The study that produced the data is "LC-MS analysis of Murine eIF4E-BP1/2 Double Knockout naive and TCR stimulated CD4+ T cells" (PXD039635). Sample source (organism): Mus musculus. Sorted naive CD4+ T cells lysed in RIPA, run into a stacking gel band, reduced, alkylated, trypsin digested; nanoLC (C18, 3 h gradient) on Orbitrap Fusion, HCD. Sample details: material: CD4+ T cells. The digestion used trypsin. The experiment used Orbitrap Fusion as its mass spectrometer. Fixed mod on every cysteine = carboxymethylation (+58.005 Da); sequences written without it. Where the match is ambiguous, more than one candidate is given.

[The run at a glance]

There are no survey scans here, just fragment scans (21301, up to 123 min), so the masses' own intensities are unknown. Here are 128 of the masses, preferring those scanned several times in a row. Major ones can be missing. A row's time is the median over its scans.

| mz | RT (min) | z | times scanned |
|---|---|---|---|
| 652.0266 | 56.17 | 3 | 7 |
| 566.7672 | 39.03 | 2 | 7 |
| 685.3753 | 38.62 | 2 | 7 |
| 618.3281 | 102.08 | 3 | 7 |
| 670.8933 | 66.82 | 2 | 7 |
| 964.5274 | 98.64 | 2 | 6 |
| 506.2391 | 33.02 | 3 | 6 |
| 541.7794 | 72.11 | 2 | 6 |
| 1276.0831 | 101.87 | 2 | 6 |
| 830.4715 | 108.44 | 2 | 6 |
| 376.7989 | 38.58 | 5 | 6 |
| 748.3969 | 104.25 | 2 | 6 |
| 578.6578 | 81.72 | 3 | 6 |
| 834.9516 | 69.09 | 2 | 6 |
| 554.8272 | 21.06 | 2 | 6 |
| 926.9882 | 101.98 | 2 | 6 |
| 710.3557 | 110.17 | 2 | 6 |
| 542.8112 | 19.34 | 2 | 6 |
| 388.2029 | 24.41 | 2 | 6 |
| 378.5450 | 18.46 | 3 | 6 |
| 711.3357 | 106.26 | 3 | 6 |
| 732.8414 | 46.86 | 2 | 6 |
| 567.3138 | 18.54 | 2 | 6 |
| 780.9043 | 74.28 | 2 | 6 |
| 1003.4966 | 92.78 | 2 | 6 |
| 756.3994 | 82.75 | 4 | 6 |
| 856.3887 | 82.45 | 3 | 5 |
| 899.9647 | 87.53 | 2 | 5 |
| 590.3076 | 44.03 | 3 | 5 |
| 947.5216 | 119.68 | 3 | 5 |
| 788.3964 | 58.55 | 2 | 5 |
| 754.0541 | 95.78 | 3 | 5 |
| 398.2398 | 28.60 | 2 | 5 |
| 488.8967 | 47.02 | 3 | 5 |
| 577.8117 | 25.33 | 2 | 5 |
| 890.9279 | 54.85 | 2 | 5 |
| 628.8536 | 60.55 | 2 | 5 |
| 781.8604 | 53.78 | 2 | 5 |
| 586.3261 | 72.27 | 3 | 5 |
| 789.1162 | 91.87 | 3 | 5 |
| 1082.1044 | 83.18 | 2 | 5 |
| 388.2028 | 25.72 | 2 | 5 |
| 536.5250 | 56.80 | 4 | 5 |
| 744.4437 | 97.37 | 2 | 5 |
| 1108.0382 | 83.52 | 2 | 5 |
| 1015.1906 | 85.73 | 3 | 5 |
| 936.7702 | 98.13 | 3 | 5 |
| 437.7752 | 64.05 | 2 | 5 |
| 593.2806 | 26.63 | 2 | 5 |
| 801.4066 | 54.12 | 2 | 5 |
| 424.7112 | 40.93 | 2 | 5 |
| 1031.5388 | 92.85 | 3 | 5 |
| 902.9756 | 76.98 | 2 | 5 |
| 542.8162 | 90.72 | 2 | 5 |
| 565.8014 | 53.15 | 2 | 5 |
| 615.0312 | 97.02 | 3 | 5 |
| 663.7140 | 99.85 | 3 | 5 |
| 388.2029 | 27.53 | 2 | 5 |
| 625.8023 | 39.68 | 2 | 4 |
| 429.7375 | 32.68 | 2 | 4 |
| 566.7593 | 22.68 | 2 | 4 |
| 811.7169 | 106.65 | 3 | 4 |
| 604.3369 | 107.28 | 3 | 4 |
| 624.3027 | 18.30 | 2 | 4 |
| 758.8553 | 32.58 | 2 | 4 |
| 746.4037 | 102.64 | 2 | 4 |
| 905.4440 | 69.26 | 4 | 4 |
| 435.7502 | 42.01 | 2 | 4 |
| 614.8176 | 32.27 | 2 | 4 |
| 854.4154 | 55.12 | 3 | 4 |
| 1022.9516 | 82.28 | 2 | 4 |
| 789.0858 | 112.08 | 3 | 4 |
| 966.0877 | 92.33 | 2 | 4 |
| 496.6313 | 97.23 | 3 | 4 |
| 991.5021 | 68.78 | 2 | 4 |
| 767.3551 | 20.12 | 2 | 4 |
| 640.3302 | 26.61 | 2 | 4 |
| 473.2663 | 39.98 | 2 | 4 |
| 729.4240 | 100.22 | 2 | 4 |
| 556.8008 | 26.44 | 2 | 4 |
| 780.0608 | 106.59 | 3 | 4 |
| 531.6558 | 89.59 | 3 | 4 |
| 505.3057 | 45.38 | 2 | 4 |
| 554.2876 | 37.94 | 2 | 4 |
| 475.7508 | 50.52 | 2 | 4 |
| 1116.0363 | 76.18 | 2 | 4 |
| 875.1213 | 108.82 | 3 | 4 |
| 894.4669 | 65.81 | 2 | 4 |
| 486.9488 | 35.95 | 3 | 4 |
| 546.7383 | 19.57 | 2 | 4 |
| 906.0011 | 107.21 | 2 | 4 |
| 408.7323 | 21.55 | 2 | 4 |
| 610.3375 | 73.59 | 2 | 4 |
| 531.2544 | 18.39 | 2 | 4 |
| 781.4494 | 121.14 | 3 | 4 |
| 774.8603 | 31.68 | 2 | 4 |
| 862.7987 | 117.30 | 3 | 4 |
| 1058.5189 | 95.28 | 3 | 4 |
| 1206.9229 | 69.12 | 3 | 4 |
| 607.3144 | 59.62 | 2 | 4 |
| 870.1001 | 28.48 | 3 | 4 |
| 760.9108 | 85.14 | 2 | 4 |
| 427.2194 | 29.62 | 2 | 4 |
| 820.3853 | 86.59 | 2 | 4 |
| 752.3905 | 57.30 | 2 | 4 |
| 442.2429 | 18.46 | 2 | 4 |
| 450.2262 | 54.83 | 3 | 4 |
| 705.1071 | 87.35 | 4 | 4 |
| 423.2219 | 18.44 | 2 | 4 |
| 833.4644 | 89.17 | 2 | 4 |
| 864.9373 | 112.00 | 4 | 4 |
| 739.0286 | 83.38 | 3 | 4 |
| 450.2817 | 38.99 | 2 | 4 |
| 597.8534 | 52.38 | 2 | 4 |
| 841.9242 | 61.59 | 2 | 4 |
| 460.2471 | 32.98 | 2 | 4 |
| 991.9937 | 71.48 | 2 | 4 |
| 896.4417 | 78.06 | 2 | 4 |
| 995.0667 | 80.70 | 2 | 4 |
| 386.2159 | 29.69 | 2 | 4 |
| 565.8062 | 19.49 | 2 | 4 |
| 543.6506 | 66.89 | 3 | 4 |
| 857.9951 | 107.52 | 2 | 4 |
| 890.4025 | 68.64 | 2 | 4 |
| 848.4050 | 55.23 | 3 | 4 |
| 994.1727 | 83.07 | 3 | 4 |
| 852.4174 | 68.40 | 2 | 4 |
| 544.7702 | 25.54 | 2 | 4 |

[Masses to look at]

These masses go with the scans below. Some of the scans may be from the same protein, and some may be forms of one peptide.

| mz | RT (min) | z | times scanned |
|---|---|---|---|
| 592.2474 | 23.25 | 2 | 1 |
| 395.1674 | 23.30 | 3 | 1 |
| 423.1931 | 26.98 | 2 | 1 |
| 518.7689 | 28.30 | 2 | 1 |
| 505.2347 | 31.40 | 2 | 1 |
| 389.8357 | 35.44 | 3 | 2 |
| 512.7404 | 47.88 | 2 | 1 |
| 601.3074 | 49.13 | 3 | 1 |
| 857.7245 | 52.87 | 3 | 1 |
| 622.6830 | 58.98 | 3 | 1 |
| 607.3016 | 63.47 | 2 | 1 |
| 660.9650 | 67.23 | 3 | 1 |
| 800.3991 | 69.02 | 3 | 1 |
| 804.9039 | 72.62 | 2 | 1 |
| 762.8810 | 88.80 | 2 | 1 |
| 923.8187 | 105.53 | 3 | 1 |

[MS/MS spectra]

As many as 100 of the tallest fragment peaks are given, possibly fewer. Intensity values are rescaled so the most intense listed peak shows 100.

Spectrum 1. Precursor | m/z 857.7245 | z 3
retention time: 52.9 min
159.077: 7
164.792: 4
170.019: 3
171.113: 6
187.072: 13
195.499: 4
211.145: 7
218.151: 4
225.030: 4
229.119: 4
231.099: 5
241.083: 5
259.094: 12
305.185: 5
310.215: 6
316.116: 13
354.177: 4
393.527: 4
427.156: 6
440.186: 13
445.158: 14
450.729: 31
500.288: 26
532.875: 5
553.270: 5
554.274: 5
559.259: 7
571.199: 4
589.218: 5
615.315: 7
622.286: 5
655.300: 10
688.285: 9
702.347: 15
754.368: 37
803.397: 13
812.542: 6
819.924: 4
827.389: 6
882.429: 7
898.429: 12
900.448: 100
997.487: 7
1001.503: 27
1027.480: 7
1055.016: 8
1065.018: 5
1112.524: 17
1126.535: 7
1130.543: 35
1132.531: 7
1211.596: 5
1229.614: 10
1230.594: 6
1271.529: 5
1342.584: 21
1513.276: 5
Matched peaks: 218.151 is y2 | 500.288 is y5 | 615.315 is y6 | 702.347 is y7 | 803.397 is y8 | 900.448 is y9 | 450.729 is y9^2+ | 1001.503 is y10 | 1130.543 is y11 | 1229.614 is y12 | 187.072 is b2 | 316.116 is b3 | 445.158 is b4 | 655.300 is b6 | 754.368 is b7 | 898.429 is b9 | 1027.480 is b10 | 1271.529 is b12 | 1342.584 is b13 | 882.429 is y9-H2O | 1112.524 is y11-H2O | 1211.596 is y12-H2O | 1055.016 is y21-H2O^2+ | 427.156 is b4-H2O | 159.077 is a2 | 171.113 is int(AV) | 211.145 is int(PL) | 229.119 is int(VE) | 231.099 is int(ET) | 241.083 is int(EE-H2O) | 259.094 is int(EE) | 310.215 is int(PLV)
Putative peptide: GEEEPLVGSEDEAVETPTSDGPQAK
How sure: 99%
Could also be: none found

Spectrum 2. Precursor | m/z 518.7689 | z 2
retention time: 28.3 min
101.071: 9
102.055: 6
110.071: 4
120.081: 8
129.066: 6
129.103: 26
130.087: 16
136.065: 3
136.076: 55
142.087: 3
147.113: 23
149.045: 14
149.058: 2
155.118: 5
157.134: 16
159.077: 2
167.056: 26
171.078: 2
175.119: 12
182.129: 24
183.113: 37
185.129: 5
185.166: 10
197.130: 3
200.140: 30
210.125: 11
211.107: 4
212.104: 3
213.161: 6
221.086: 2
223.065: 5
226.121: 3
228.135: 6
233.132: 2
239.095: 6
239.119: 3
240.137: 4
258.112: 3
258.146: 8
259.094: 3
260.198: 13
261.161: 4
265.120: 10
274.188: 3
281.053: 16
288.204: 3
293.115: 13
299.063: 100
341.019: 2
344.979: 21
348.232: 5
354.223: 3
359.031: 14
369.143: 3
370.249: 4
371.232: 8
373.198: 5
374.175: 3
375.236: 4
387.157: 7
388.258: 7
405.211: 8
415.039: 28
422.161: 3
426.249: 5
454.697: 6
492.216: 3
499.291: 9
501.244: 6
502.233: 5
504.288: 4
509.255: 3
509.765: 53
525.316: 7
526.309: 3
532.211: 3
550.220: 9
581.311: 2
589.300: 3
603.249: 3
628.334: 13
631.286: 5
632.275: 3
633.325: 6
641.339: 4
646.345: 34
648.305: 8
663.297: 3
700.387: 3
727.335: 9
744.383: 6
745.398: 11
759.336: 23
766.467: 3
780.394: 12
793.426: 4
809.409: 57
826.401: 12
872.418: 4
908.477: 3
Matched peaks: 147.113 is y1 | 260.198 is y2 | 388.258 is y3 | 646.345 is y5 | 809.409 is y6 | 405.211 is y6^2+ | 908.477 is y7 | 228.135 is b2 | 129.103 is y1-H2O | 130.087 is y1-NH3 | 370.249 is y3-H2O | 371.232 is y3-NH3 | 499.291 is y4-H2O | 628.334 is y5-H2O | 210.125 is b2-H2O | 211.107 is b2-NH3 | 374.175 is b3-NH3 | 502.233 is b4-H2O | 759.336 is b6-H2O | 872.418 is b7-H2O | 101.071 is a1 | 200.140 is a2 | 509.765 is precursor-H2O^2+ | 422.161 is int(YEE) | 550.220 is int(YEEQ) | 102.055 is imm E | 136.076 is imm Y
Putative peptide: QVYEEQIK
How sure: 99%
Could also be: none found

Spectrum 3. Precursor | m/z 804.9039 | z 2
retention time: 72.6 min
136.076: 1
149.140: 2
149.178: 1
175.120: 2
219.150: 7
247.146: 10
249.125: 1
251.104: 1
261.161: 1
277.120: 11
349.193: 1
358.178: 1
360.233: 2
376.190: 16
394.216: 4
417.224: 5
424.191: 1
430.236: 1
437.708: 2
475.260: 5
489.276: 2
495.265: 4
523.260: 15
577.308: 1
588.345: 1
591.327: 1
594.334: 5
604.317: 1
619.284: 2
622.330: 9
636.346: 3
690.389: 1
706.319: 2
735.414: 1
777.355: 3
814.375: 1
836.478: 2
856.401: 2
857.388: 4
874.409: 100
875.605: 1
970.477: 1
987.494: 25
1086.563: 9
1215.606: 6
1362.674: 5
Matched peaks: 175.120 is y1 | 417.224 is y3 | 619.284 is y5 | 706.319 is y6 | 777.355 is y7 | 874.409 is y8 | 437.708 is y8^2+ | 987.494 is y9 | 1086.563 is y10 | 1215.606 is y11 | 1362.674 is y12 | 247.146 is b2 | 394.216 is b3 | 523.260 is b4 | 622.330 is b5 | 735.414 is b6 | 856.401 is y8-H2O | 857.388 is y8-NH3 | 604.317 is b5-H2O | 219.150 is a2 | 495.265 is a4 | 594.334 is a5 | 249.125 is int(FE-CO) | 277.120 is int(FE) | 358.178 is int(VFE-H2O) | 376.190 is int(VFE) | 475.260 is int(VFEV) | 489.276 is int(FEVI)
Putative peptide: FVFEVIPASSDQNR
How sure: 99%
Could also be: none found

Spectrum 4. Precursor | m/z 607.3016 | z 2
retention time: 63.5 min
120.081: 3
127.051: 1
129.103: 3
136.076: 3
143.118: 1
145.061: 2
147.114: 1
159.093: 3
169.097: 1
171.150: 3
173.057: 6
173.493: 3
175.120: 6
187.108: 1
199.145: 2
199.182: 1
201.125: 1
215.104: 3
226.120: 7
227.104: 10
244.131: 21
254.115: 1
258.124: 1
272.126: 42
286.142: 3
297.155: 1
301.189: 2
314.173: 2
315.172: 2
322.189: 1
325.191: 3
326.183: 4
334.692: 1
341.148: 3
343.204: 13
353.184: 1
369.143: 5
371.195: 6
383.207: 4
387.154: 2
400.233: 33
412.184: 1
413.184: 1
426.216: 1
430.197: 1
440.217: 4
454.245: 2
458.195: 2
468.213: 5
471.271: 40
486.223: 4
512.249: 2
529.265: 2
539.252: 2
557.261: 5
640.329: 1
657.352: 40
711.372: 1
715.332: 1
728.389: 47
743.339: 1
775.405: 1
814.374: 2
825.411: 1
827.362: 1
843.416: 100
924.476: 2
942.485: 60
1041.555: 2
Matched peaks: 175.120 is y1 | 400.233 is y4 | 471.271 is y5 | 657.352 is y6 | 728.389 is y7 | 843.416 is y8 | 942.485 is y9 | 1041.555 is y10 | 173.057 is b2 | 272.126 is b3 | 371.195 is b4 | 486.223 is b5 | 557.261 is b6 | 743.339 is b7 | 814.374 is b8 | 326.183 is y3-NH3 | 383.207 is y4-NH3 | 454.245 is y5-NH3 | 640.329 is y6-NH3 | 825.411 is y8-H2O | 924.476 is y9-H2O | 254.115 is b3-H2O | 353.184 is b4-H2O | 468.213 is b5-H2O | 539.252 is b6-H2O | 145.061 is a2 | 244.131 is a3 | 529.265 is a6 | 169.097 is int(PA) | 171.150 is int(VV-CO) | 187.108 is int(VD-CO) | 199.145 is int(VV) | 215.104 is int(VD) | 226.120 is int(AGP) | 258.124 is int(AW) | 286.142 is int(VDA) | 314.173 is int(VVD) | 159.093 is imm W
Putative peptide: N[+0.9840]GVVDAWAGPAR
How sure: 99%
Could also be: none found

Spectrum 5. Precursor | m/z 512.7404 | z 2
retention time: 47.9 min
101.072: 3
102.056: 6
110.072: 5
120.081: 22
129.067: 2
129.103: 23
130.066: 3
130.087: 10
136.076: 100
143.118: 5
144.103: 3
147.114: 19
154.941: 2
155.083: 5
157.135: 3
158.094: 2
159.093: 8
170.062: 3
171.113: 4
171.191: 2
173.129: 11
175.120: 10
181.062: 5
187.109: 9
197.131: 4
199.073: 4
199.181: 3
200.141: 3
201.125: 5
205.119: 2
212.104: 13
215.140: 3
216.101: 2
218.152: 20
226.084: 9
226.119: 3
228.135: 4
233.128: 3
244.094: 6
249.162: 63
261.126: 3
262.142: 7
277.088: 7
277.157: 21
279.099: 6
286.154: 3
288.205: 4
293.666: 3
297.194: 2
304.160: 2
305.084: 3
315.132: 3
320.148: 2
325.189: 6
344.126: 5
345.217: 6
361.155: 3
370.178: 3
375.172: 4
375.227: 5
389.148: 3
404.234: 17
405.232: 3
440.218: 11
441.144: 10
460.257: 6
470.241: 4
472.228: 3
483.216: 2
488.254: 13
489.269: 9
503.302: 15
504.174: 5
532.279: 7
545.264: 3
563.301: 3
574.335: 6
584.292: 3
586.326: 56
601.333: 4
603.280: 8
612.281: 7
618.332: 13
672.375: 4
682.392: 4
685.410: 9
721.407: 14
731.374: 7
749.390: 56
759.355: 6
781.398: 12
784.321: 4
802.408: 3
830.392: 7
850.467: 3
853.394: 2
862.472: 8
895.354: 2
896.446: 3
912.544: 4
Matched peaks: 147.114 is y1 | 218.152 is y2 | 404.234 is y3 | 503.302 is y4 | 618.332 is y5 | 781.398 is y6 | 244.094 is b2 | 129.103 is y1-H2O | 130.087 is y1-NH3 | 200.141 is y2-H2O | 201.125 is y2-NH3 | 226.084 is b2-H2O | 389.148 is b3-H2O | 504.174 is b4-H2O | 102.056 is a1 | 216.101 is a2 | 136.076 is imm Y | 159.093 is imm W
Putative peptide: ENYDVWAK
How sure: 99%
Could also be: none found
Probably co-isolated: YLYPNIDK (2+), giving 262.142 is y2 | 277.157 is b2 | 375.227 is y3 | 489.269 is y4 | 586.326 is y5 | 749.390 is y6 | 862.472 is y7

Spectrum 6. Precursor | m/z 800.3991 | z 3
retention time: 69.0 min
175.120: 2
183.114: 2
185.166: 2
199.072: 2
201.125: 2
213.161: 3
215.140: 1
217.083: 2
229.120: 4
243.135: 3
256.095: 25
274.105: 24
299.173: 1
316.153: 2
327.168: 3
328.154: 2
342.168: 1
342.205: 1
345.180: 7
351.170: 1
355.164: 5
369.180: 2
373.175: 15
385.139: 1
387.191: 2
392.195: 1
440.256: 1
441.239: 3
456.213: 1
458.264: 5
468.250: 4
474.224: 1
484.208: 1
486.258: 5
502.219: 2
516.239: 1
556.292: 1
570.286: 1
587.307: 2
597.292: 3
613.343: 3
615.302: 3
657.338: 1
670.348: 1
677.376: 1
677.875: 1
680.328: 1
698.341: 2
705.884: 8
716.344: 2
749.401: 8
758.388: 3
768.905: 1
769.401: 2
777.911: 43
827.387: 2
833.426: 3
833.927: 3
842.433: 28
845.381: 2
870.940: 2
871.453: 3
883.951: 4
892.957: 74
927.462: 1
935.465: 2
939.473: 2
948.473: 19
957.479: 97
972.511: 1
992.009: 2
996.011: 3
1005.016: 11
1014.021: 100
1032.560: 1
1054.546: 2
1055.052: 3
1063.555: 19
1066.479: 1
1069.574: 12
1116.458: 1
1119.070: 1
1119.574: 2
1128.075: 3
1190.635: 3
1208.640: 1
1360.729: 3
Matched peaks: 175.120 is y1 | 556.292 is y4 | 657.338 is y5 | 758.388 is y6 | 1069.574 is y9 | 613.343 is y10^2+ | 677.376 is y11^2+ | 705.884 is y12^2+ | 749.401 is y13^2+ | 777.911 is y14^2+ | 842.433 is y15^2+ | 892.957 is y16^2+ | 957.479 is y17^2+ | 1014.021 is y18^2+ | 1063.555 is y19^2+ | 1128.075 is y20^2+ | 274.105 is b3 | 373.175 is b4 | 486.258 is b5 | 615.302 is b6 | 716.344 is b7 | 392.195 is y3-NH3 | 1208.640 is y10-NH3 | 768.905 is y14-H2O^2+ | 769.401 is y14-NH3^2+ | 833.426 is y15-H2O^2+ | 883.951 is y16-H2O^2+ | 948.473 is y17-H2O^2+ | 1005.016 is y18-H2O^2+ | 1054.546 is y19-H2O^2+ | 1119.070 is y20-H2O^2+ | 1119.574 is y20-NH3^2+ | 256.095 is b3-H2O | 355.164 is b4-H2O | 468.250 is b5-H2O | 597.292 is b6-H2O | 698.341 is b7-H2O | 827.387 is b8-H2O | 345.180 is a4 | 458.264 is a5 | 587.307 is a6 | 185.166 is int(VL-CO) | 199.072 is int(SE-H2O) | 201.125 is int(EV-CO) | 213.161 is int(VL) | 215.140 is int(TL) | 217.083 is int(SE) | 229.120 is int(EV) | 243.135 is int(LE) | 316.153 is int(SEV) | 342.205 is int(EVL) | 677.875 is y11^2+ M+1 | 833.927 is y15-H2O^2+ M+1 | 1055.052 is y19-H2O^2+ M+1
Putative peptide: GSEVLETEGSGQRPTLTTFFSR
How sure: 99%
Could also be: none found

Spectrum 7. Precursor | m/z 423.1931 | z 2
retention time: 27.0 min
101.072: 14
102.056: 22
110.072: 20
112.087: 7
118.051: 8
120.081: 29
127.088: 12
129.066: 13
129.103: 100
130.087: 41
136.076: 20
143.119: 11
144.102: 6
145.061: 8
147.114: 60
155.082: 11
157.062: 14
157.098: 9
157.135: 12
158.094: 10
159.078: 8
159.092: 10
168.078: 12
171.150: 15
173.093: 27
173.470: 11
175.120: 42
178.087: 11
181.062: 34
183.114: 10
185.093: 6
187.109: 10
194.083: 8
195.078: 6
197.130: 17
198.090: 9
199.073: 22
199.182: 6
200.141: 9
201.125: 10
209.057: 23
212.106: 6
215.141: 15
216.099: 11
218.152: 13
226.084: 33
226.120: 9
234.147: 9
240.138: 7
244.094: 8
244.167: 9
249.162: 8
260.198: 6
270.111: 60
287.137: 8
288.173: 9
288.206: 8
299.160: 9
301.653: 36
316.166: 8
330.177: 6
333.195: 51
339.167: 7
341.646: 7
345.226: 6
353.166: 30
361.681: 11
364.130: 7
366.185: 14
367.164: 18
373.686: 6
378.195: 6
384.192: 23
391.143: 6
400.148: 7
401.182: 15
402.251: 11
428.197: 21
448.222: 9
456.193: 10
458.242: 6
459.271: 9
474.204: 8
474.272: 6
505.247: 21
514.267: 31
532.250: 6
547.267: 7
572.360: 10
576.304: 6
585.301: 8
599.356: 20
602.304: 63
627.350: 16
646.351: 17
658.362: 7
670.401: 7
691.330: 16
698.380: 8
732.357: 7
Matched peaks: 147.114 is y1 | 333.195 is y2 | 448.222 is y3 | 505.247 is y4 | 602.304 is y5 | 301.653 is y5^2+ | 244.094 is b2 | 129.103 is y1-H2O | 130.087 is y1-NH3 | 316.166 is y2-NH3 | 226.084 is b2-H2O | 102.056 is a1 | 216.099 is a2 | 270.111 is int(PGD) | 456.193 is int(PGDW) | 159.092 is imm W
Putative peptide: ENPGDWK
How sure: 98%
Could also be: none found

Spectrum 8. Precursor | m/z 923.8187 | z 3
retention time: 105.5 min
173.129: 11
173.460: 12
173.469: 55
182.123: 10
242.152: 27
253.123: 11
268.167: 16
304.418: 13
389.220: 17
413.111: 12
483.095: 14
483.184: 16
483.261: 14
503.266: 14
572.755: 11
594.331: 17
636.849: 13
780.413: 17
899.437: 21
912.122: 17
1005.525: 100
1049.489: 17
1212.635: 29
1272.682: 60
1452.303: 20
Matched peaks: 594.331 is y5 | 780.413 is y6 | 1005.525 is y8 | 503.266 is y8^2+ | 1272.682 is y11 | 636.849 is y11^2+ | 242.152 is b2 | 389.220 is b3 | 268.167 is int(PGI)
Putative peptide: LQFPLPSAQWSLEPGIPQWANYVK
How sure: 90%
Could also be: none found

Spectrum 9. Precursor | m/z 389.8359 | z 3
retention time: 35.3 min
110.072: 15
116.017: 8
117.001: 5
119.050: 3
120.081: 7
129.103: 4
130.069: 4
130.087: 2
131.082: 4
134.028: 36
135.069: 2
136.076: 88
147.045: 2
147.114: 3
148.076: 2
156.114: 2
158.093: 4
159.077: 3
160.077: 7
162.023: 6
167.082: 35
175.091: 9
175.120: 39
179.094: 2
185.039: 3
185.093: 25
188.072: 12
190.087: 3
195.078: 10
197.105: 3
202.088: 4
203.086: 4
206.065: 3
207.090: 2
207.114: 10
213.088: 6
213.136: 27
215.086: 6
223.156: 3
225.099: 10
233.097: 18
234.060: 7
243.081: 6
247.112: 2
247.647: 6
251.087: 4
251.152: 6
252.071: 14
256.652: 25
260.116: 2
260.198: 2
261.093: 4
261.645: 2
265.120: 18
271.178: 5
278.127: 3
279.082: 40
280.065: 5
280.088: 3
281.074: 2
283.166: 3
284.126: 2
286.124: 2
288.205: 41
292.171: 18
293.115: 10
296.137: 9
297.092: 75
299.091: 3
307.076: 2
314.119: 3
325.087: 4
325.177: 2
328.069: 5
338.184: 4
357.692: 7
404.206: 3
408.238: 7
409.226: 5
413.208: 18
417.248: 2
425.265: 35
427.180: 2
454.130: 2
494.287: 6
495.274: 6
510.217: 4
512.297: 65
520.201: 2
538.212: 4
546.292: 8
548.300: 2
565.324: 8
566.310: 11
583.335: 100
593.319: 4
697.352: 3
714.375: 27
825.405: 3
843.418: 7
Matched peaks: 175.120 is y1 | 288.205 is y2 | 425.265 is y3 | 213.136 is y3^2+ | 512.297 is y4 | 256.652 is y4^2+ | 583.335 is y5 | 292.171 is y5^2+ | 714.375 is y6 | 357.692 is y6^2+ | 843.418 is y7 | 325.087 is b2 | 454.130 is b3 | 158.093 is y1-NH3 | 271.178 is y2-NH3 | 408.238 is y3-NH3 | 494.287 is y4-H2O | 495.274 is y4-NH3 | 247.647 is y4-H2O^2+ | 565.324 is y5-H2O | 566.310 is y5-NH3 | 283.166 is y5-H2O^2+ | 697.352 is y6-NH3 | 825.405 is y7-H2O | 413.208 is y7-H2O^2+ | 307.076 is b2-H2O | 134.028 is a1 | 297.092 is a2 | 131.082 is int(AS-CO) | 159.077 is int(AS) | 175.091 is int(MA-CO) | 197.105 is int(SH-CO) | 203.086 is int(MA) | 207.090 is int(SH-H2O) | 223.156 is int(HL-CO) | 225.099 is int(SH) | 233.097 is int(EM-CO) | 243.081 is int(EM-H2O) | 251.152 is int(HL) | 261.093 is int(EM) | 265.120 is int(YE-CO) | 278.127 is int(ASH-H2O) | 293.115 is int(YE) | 296.137 is int(ASH) | 338.184 is int(SHL) | 427.180 is int(MASH) | 110.072 is imm H | 136.076 is imm Y
Putative peptide: CYEMASHLR
How sure: 99%
Could also be: none found

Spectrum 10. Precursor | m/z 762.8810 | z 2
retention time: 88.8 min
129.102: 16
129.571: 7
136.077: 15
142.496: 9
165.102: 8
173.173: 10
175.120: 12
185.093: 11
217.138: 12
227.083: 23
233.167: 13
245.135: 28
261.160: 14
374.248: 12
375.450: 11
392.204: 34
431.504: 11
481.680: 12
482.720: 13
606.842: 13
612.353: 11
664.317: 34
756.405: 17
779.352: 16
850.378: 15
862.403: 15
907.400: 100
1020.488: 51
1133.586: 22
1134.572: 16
Matched peaks: 175.120 is y1 | 664.317 is y6 | 779.352 is y7 | 850.378 is y8 | 907.400 is y9 | 1020.488 is y10 | 245.135 is b2 | 392.204 is b3 | 217.138 is a2 | 233.167 is int(LF-CO) | 261.160 is int(LF) | 374.248 is int(LFL)
Putative peptide: MLFLLGADGGCITR
How sure: 99%
Could also be: none found

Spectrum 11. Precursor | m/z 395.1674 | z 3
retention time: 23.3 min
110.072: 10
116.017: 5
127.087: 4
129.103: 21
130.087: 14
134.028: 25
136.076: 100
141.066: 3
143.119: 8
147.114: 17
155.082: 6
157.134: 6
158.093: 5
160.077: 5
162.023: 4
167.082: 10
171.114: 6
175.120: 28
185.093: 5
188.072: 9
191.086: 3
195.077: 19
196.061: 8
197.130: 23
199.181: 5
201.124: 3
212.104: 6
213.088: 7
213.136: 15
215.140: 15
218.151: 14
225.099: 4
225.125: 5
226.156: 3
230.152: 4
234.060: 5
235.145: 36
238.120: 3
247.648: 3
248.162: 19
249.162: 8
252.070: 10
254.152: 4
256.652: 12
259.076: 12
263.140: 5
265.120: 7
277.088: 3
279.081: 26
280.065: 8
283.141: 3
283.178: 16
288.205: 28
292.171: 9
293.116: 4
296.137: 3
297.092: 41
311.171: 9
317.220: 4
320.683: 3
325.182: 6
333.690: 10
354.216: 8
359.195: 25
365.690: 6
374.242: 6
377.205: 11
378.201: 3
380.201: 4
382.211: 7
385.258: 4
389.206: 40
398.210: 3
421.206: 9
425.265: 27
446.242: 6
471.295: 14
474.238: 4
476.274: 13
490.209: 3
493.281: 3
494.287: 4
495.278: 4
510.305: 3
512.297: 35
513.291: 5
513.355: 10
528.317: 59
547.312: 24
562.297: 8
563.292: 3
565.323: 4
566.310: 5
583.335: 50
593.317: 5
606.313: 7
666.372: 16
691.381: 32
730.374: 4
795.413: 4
Relative to scan 9, this peptide measures about 15.99 Da heavier. The peaks in common include that scan's y1, y2, y3, y3^2+, y4, y4^2+, y5 and y5^2+. Moved by the same mass, divided by the ion's charge: scan 9's y6 to 730.374, y6^2+ to 365.690.
Matched peaks: 175.120 is y1 | 288.205 is y2 | 425.265 is y3 | 213.136 is y3^2+ | 512.297 is y4 | 256.652 is y4^2+ | 583.335 is y5 | 292.171 is y5^2+ | 730.374 is y6 | 365.690 is y6^2+ | 158.093 is y1-NH3 | 494.287 is y4-H2O | 247.648 is y4-H2O^2+ | 565.323 is y5-H2O | 566.310 is y5-NH3 | 666.372 is y6-CH4SO | 333.690 is y6-CH4SO^2+ | 795.413 is y7-CH4SO | 421.206 is y7-H2O^2+ | 134.028 is a1 | 297.092 is a2 | 296.137 is int(ASH) | 110.072 is imm H | 136.076 is imm Y
Putative peptide: CYEM[+15.9949]ASHLR
How sure: 99%
Could also be: none found
Probably co-isolated: VYGPGVAK (2+), giving 147.114 is y1 | 218.151 is y2 | 263.140 is b2 | 317.220 is y3 | 374.242 is y4 | 471.295 is y5 | 474.238 is b5 | 528.317 is y6 | 691.381 is y7

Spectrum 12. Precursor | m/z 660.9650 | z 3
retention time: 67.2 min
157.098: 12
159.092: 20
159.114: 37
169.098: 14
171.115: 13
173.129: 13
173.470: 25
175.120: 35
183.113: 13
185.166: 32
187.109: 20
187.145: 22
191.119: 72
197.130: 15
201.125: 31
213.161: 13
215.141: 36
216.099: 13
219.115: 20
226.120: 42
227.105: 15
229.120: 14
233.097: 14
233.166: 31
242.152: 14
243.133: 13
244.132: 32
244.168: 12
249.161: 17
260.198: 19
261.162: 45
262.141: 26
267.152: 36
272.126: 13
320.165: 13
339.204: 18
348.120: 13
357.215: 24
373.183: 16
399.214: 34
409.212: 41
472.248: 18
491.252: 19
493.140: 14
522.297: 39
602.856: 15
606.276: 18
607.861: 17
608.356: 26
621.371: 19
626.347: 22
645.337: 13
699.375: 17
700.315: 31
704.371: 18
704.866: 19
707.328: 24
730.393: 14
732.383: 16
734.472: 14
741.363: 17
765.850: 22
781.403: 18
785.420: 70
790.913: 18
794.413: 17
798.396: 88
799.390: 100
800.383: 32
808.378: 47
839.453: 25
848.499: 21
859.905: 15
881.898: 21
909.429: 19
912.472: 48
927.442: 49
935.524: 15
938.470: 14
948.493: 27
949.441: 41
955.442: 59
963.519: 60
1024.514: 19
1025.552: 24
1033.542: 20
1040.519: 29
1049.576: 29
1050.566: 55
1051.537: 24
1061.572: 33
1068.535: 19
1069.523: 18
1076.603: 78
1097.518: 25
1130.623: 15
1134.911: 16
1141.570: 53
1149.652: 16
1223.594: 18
Matched peaks: 175.120 is y1 | 399.214 is y3 | 626.347 is y5 | 741.363 is y6 | 798.396 is y7 | 927.442 is y8 | 1040.519 is y9 | 1141.570 is y10 | 765.850 is y13^2+ | 881.898 is y15^2+ | 955.442 is y16^2+ | 219.115 is b2 | 320.165 is b3 | 909.429 is y8-H2O | 191.119 is a2
Putative peptide: AFTMDCITLEGDQVSHR
How sure: 99%
Could also be: none found

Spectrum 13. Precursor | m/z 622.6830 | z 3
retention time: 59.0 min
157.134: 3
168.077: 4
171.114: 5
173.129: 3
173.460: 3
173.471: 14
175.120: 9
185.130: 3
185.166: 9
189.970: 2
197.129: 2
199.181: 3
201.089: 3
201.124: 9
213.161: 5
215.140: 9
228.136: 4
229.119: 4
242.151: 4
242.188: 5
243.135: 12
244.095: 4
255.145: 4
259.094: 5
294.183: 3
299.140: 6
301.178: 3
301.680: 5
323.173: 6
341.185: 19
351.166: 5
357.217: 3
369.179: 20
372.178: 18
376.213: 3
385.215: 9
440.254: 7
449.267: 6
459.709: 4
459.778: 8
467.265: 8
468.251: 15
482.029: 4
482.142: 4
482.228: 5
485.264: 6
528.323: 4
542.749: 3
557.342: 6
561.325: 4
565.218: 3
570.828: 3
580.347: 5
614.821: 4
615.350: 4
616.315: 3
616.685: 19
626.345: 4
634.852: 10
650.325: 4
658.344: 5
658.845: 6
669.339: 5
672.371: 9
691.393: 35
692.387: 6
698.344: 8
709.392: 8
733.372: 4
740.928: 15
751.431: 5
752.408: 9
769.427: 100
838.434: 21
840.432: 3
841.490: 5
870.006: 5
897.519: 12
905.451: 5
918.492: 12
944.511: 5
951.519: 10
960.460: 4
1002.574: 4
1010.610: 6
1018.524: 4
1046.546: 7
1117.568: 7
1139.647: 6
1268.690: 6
Matched peaks: 528.323 is y5 | 615.350 is y6 | 672.371 is y7 | 769.427 is y8 | 385.215 is y8^2+ | 897.519 is y9 | 449.267 is y9^2+ | 1010.610 is y10 | 1139.647 is y11 | 1268.690 is y12 | 634.852 is y12^2+ | 691.393 is y13^2+ | 740.928 is y14^2+ | 242.188 is y2-H2O | 357.217 is y3-NH3 | 376.213 is y8-H2O^2+ | 440.254 is y9-H2O^2+ | 561.325 is y11-H2O^2+ | 168.077 is b2-H2O | 369.179 is b4-NH3 | 467.265 is b5-H2O | 468.251 is b5-NH3 | 580.347 is b6-H2O | 709.392 is b7-H2O | 838.434 is b8-H2O | 951.519 is b9-H2O | 616.685 is precursor-H2O^3+ | 173.129 is int(SL-CO) | 185.166 is int(LV-CO) | 201.124 is int(SL) | 213.161 is int(LV) | 215.140 is int(LE-CO) | 228.136 is int(NL) | 243.135 is int(LE) | 259.094 is int(EE) | 372.178 is int(LEE) | 485.264 is int(LEEL)
Putative peptide: QGSLVLEELKPGSGPNLK
How sure: 99%
Could also be: none found

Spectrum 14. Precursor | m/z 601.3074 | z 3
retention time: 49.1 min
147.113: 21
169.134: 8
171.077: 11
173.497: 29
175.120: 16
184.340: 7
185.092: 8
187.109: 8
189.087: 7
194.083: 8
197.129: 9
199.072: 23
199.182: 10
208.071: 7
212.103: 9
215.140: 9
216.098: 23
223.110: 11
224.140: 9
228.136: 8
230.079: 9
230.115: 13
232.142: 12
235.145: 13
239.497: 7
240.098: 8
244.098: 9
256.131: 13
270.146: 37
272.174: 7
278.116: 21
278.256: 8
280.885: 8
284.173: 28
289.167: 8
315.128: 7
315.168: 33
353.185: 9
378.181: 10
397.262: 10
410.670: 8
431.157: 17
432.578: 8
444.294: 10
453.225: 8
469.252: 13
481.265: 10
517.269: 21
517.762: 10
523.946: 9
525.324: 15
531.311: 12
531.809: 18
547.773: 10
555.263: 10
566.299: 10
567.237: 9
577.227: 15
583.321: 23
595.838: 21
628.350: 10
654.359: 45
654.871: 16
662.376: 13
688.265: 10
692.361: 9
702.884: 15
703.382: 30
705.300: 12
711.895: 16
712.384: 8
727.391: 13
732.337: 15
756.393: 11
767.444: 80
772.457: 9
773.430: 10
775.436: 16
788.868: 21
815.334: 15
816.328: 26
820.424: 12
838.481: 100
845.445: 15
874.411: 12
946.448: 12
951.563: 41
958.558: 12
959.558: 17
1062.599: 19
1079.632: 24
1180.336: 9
Matched peaks: 147.113 is y1 | 284.173 is y2 | 397.262 is y3 | 525.324 is y4 | 654.359 is y5 | 767.444 is y6 | 838.481 is y7 | 951.563 is y8 | 1079.632 is y9 | 654.871 is y11^2+ | 711.895 is y12^2+ | 1062.599 is y9-NH3 | 531.311 is y9-H2O^2+ | 531.809 is y9-NH3^2+ | 595.838 is y10-NH3^2+ | 702.884 is y12-H2O^2+ | 703.382 is y12-NH3^2+ | 199.072 is b2-H2O | 577.227 is b5-H2O | 705.300 is b6-H2O | 946.448 is b8-H2O | 189.087 is a2
Putative peptide: ESYNTQQLALEQLHK
How sure: 99%
Could also be: none found

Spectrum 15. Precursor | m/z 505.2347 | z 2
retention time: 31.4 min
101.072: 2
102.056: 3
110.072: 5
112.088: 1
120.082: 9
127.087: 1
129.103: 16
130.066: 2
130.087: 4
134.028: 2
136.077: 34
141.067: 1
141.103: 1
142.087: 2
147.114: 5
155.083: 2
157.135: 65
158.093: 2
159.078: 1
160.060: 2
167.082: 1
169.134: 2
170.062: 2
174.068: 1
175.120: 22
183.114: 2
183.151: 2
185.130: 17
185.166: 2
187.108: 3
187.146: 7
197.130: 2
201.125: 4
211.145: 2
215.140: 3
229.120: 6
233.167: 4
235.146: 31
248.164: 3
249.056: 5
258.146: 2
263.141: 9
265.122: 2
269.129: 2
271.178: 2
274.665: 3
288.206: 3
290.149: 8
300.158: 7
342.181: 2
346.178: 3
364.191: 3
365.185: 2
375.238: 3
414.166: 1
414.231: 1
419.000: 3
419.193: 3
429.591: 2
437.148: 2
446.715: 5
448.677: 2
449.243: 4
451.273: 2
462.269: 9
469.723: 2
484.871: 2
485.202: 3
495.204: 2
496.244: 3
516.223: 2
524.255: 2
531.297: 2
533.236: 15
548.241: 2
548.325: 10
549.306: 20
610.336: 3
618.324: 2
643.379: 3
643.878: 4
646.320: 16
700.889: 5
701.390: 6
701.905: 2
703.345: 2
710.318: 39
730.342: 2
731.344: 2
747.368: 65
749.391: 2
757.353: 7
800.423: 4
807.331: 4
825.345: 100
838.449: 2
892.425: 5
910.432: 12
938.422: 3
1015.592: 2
Matched peaks: 175.120 is y1 | 288.206 is y2 | 375.238 is y3 | 462.269 is y4 | 549.306 is y5 | 710.318 is y6 | 825.345 is y7 | 938.422 is y8 | 469.723 is y8^2+ | 185.130 is b2 | 300.158 is b3 | 158.093 is y1-NH3 | 271.178 is y2-NH3 | 531.297 is y5-H2O | 807.331 is y7-H2O | 157.135 is a2 | 183.114 is int(SI-H2O) | 201.125 is int(SI) | 229.120 is int(LD) | 249.056 is int(CS) | 112.088 is imm R-NH3
Putative peptide: ALDCSSSIR
How sure: 99%
Could also be: none found

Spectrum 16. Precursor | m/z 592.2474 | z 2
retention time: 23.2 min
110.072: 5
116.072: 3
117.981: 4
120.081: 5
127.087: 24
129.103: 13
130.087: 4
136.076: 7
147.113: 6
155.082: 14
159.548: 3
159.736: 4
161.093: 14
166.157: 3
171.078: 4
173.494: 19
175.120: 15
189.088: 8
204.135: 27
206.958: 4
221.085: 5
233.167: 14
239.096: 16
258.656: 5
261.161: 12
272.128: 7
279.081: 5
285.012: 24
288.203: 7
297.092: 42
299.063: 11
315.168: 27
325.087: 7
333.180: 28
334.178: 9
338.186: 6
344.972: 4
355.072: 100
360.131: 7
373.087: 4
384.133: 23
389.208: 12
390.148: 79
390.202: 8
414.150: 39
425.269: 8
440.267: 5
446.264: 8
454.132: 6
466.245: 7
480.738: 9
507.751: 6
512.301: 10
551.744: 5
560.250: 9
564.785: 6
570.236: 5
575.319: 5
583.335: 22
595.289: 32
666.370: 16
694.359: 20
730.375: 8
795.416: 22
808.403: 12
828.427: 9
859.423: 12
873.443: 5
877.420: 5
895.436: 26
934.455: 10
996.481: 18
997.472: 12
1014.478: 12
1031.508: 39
The same neutral mass as scan 11, at another charge and at about the same time. Shared peaks include scan 11's y1, y2, y3, y4, y5 and y6.
Matched peaks: 175.120 is y1 | 288.203 is y2 | 425.269 is y3 | 512.301 is y4 | 583.335 is y5 | 730.375 is y6 | 859.423 is y7 | 325.087 is b2 | 454.132 is b3 | 666.370 is y6-CH4SO | 795.416 is y7-CH4SO | 297.092 is a2 | 560.250 is precursor-CH4SO^2+ | 110.072 is imm H | 136.076 is imm Y
Putative peptide: CYEM[+15.9949]ASHLR
How sure: 90%
Could also be: none found
Probably co-isolated: TSTSNVEQYR (2+), giving 189.088 is b2 | 338.186 is y2 | 466.245 is y3 | 595.289 is y4 | 694.359 is y5 | 808.403 is y6 | 895.436 is y7 | 996.481 is y8

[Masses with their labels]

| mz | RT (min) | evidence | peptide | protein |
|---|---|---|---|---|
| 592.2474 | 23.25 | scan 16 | CYEM[+15.9949]ASHLR | Pfn1 |
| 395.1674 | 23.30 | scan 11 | CYEM[+15.9949]ASHLR | Pfn1 |
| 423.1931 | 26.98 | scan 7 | ENPGDWK | Arhgap25 |
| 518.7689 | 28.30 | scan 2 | QVYEEQIK | Arhgap25 |
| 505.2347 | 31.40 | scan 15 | ALDCSSSIR | Mta2 |
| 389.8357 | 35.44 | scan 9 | CYEMASHLR | Pfn1 |
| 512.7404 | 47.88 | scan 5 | ENYDVWAK | Arhgap25 |
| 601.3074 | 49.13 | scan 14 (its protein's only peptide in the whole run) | ESYNTQQLALEQLHK | Itsn2 (rests on one peptide) |
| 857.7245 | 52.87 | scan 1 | GEEEPLVGSEDEAVETPTSDGPQAK | Spn |
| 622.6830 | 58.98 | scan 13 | QGSLVLEELKPGSGPNLK | Spn |
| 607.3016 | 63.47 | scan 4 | N[+0.9840]GVVDAWAGPAR | Spn |
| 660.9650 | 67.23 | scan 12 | AFTMDCITLEGDQVSHR | Smc3 |
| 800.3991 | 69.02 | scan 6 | GSEVLETEGSGQRPTLTTFFSR | Spn |
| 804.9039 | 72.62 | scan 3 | FVFEVIPASSDQNR | Arhgap25 |
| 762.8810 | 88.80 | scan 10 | MLFLLGADGGCITR | Ndufs1 |
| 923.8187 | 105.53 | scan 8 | LQFPLPSAQWSLEPGIPQWANYVK | Galk1 |

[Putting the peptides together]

- Scans 1, 4, 6 and 13: 4 peptides of Leukosialin (Spn, P15702). These scans cover residues 291-302, 319-340 and 345-387 of its 395 residues.
- Scans 2, 3, 5 and 7: 4 peptides of Rho GTPase-activating protein 25 (Arhgap25, Q8BYW1). These scans cover residues 110-123, 428-434, 570-577 and 582-589 of its 648 residues.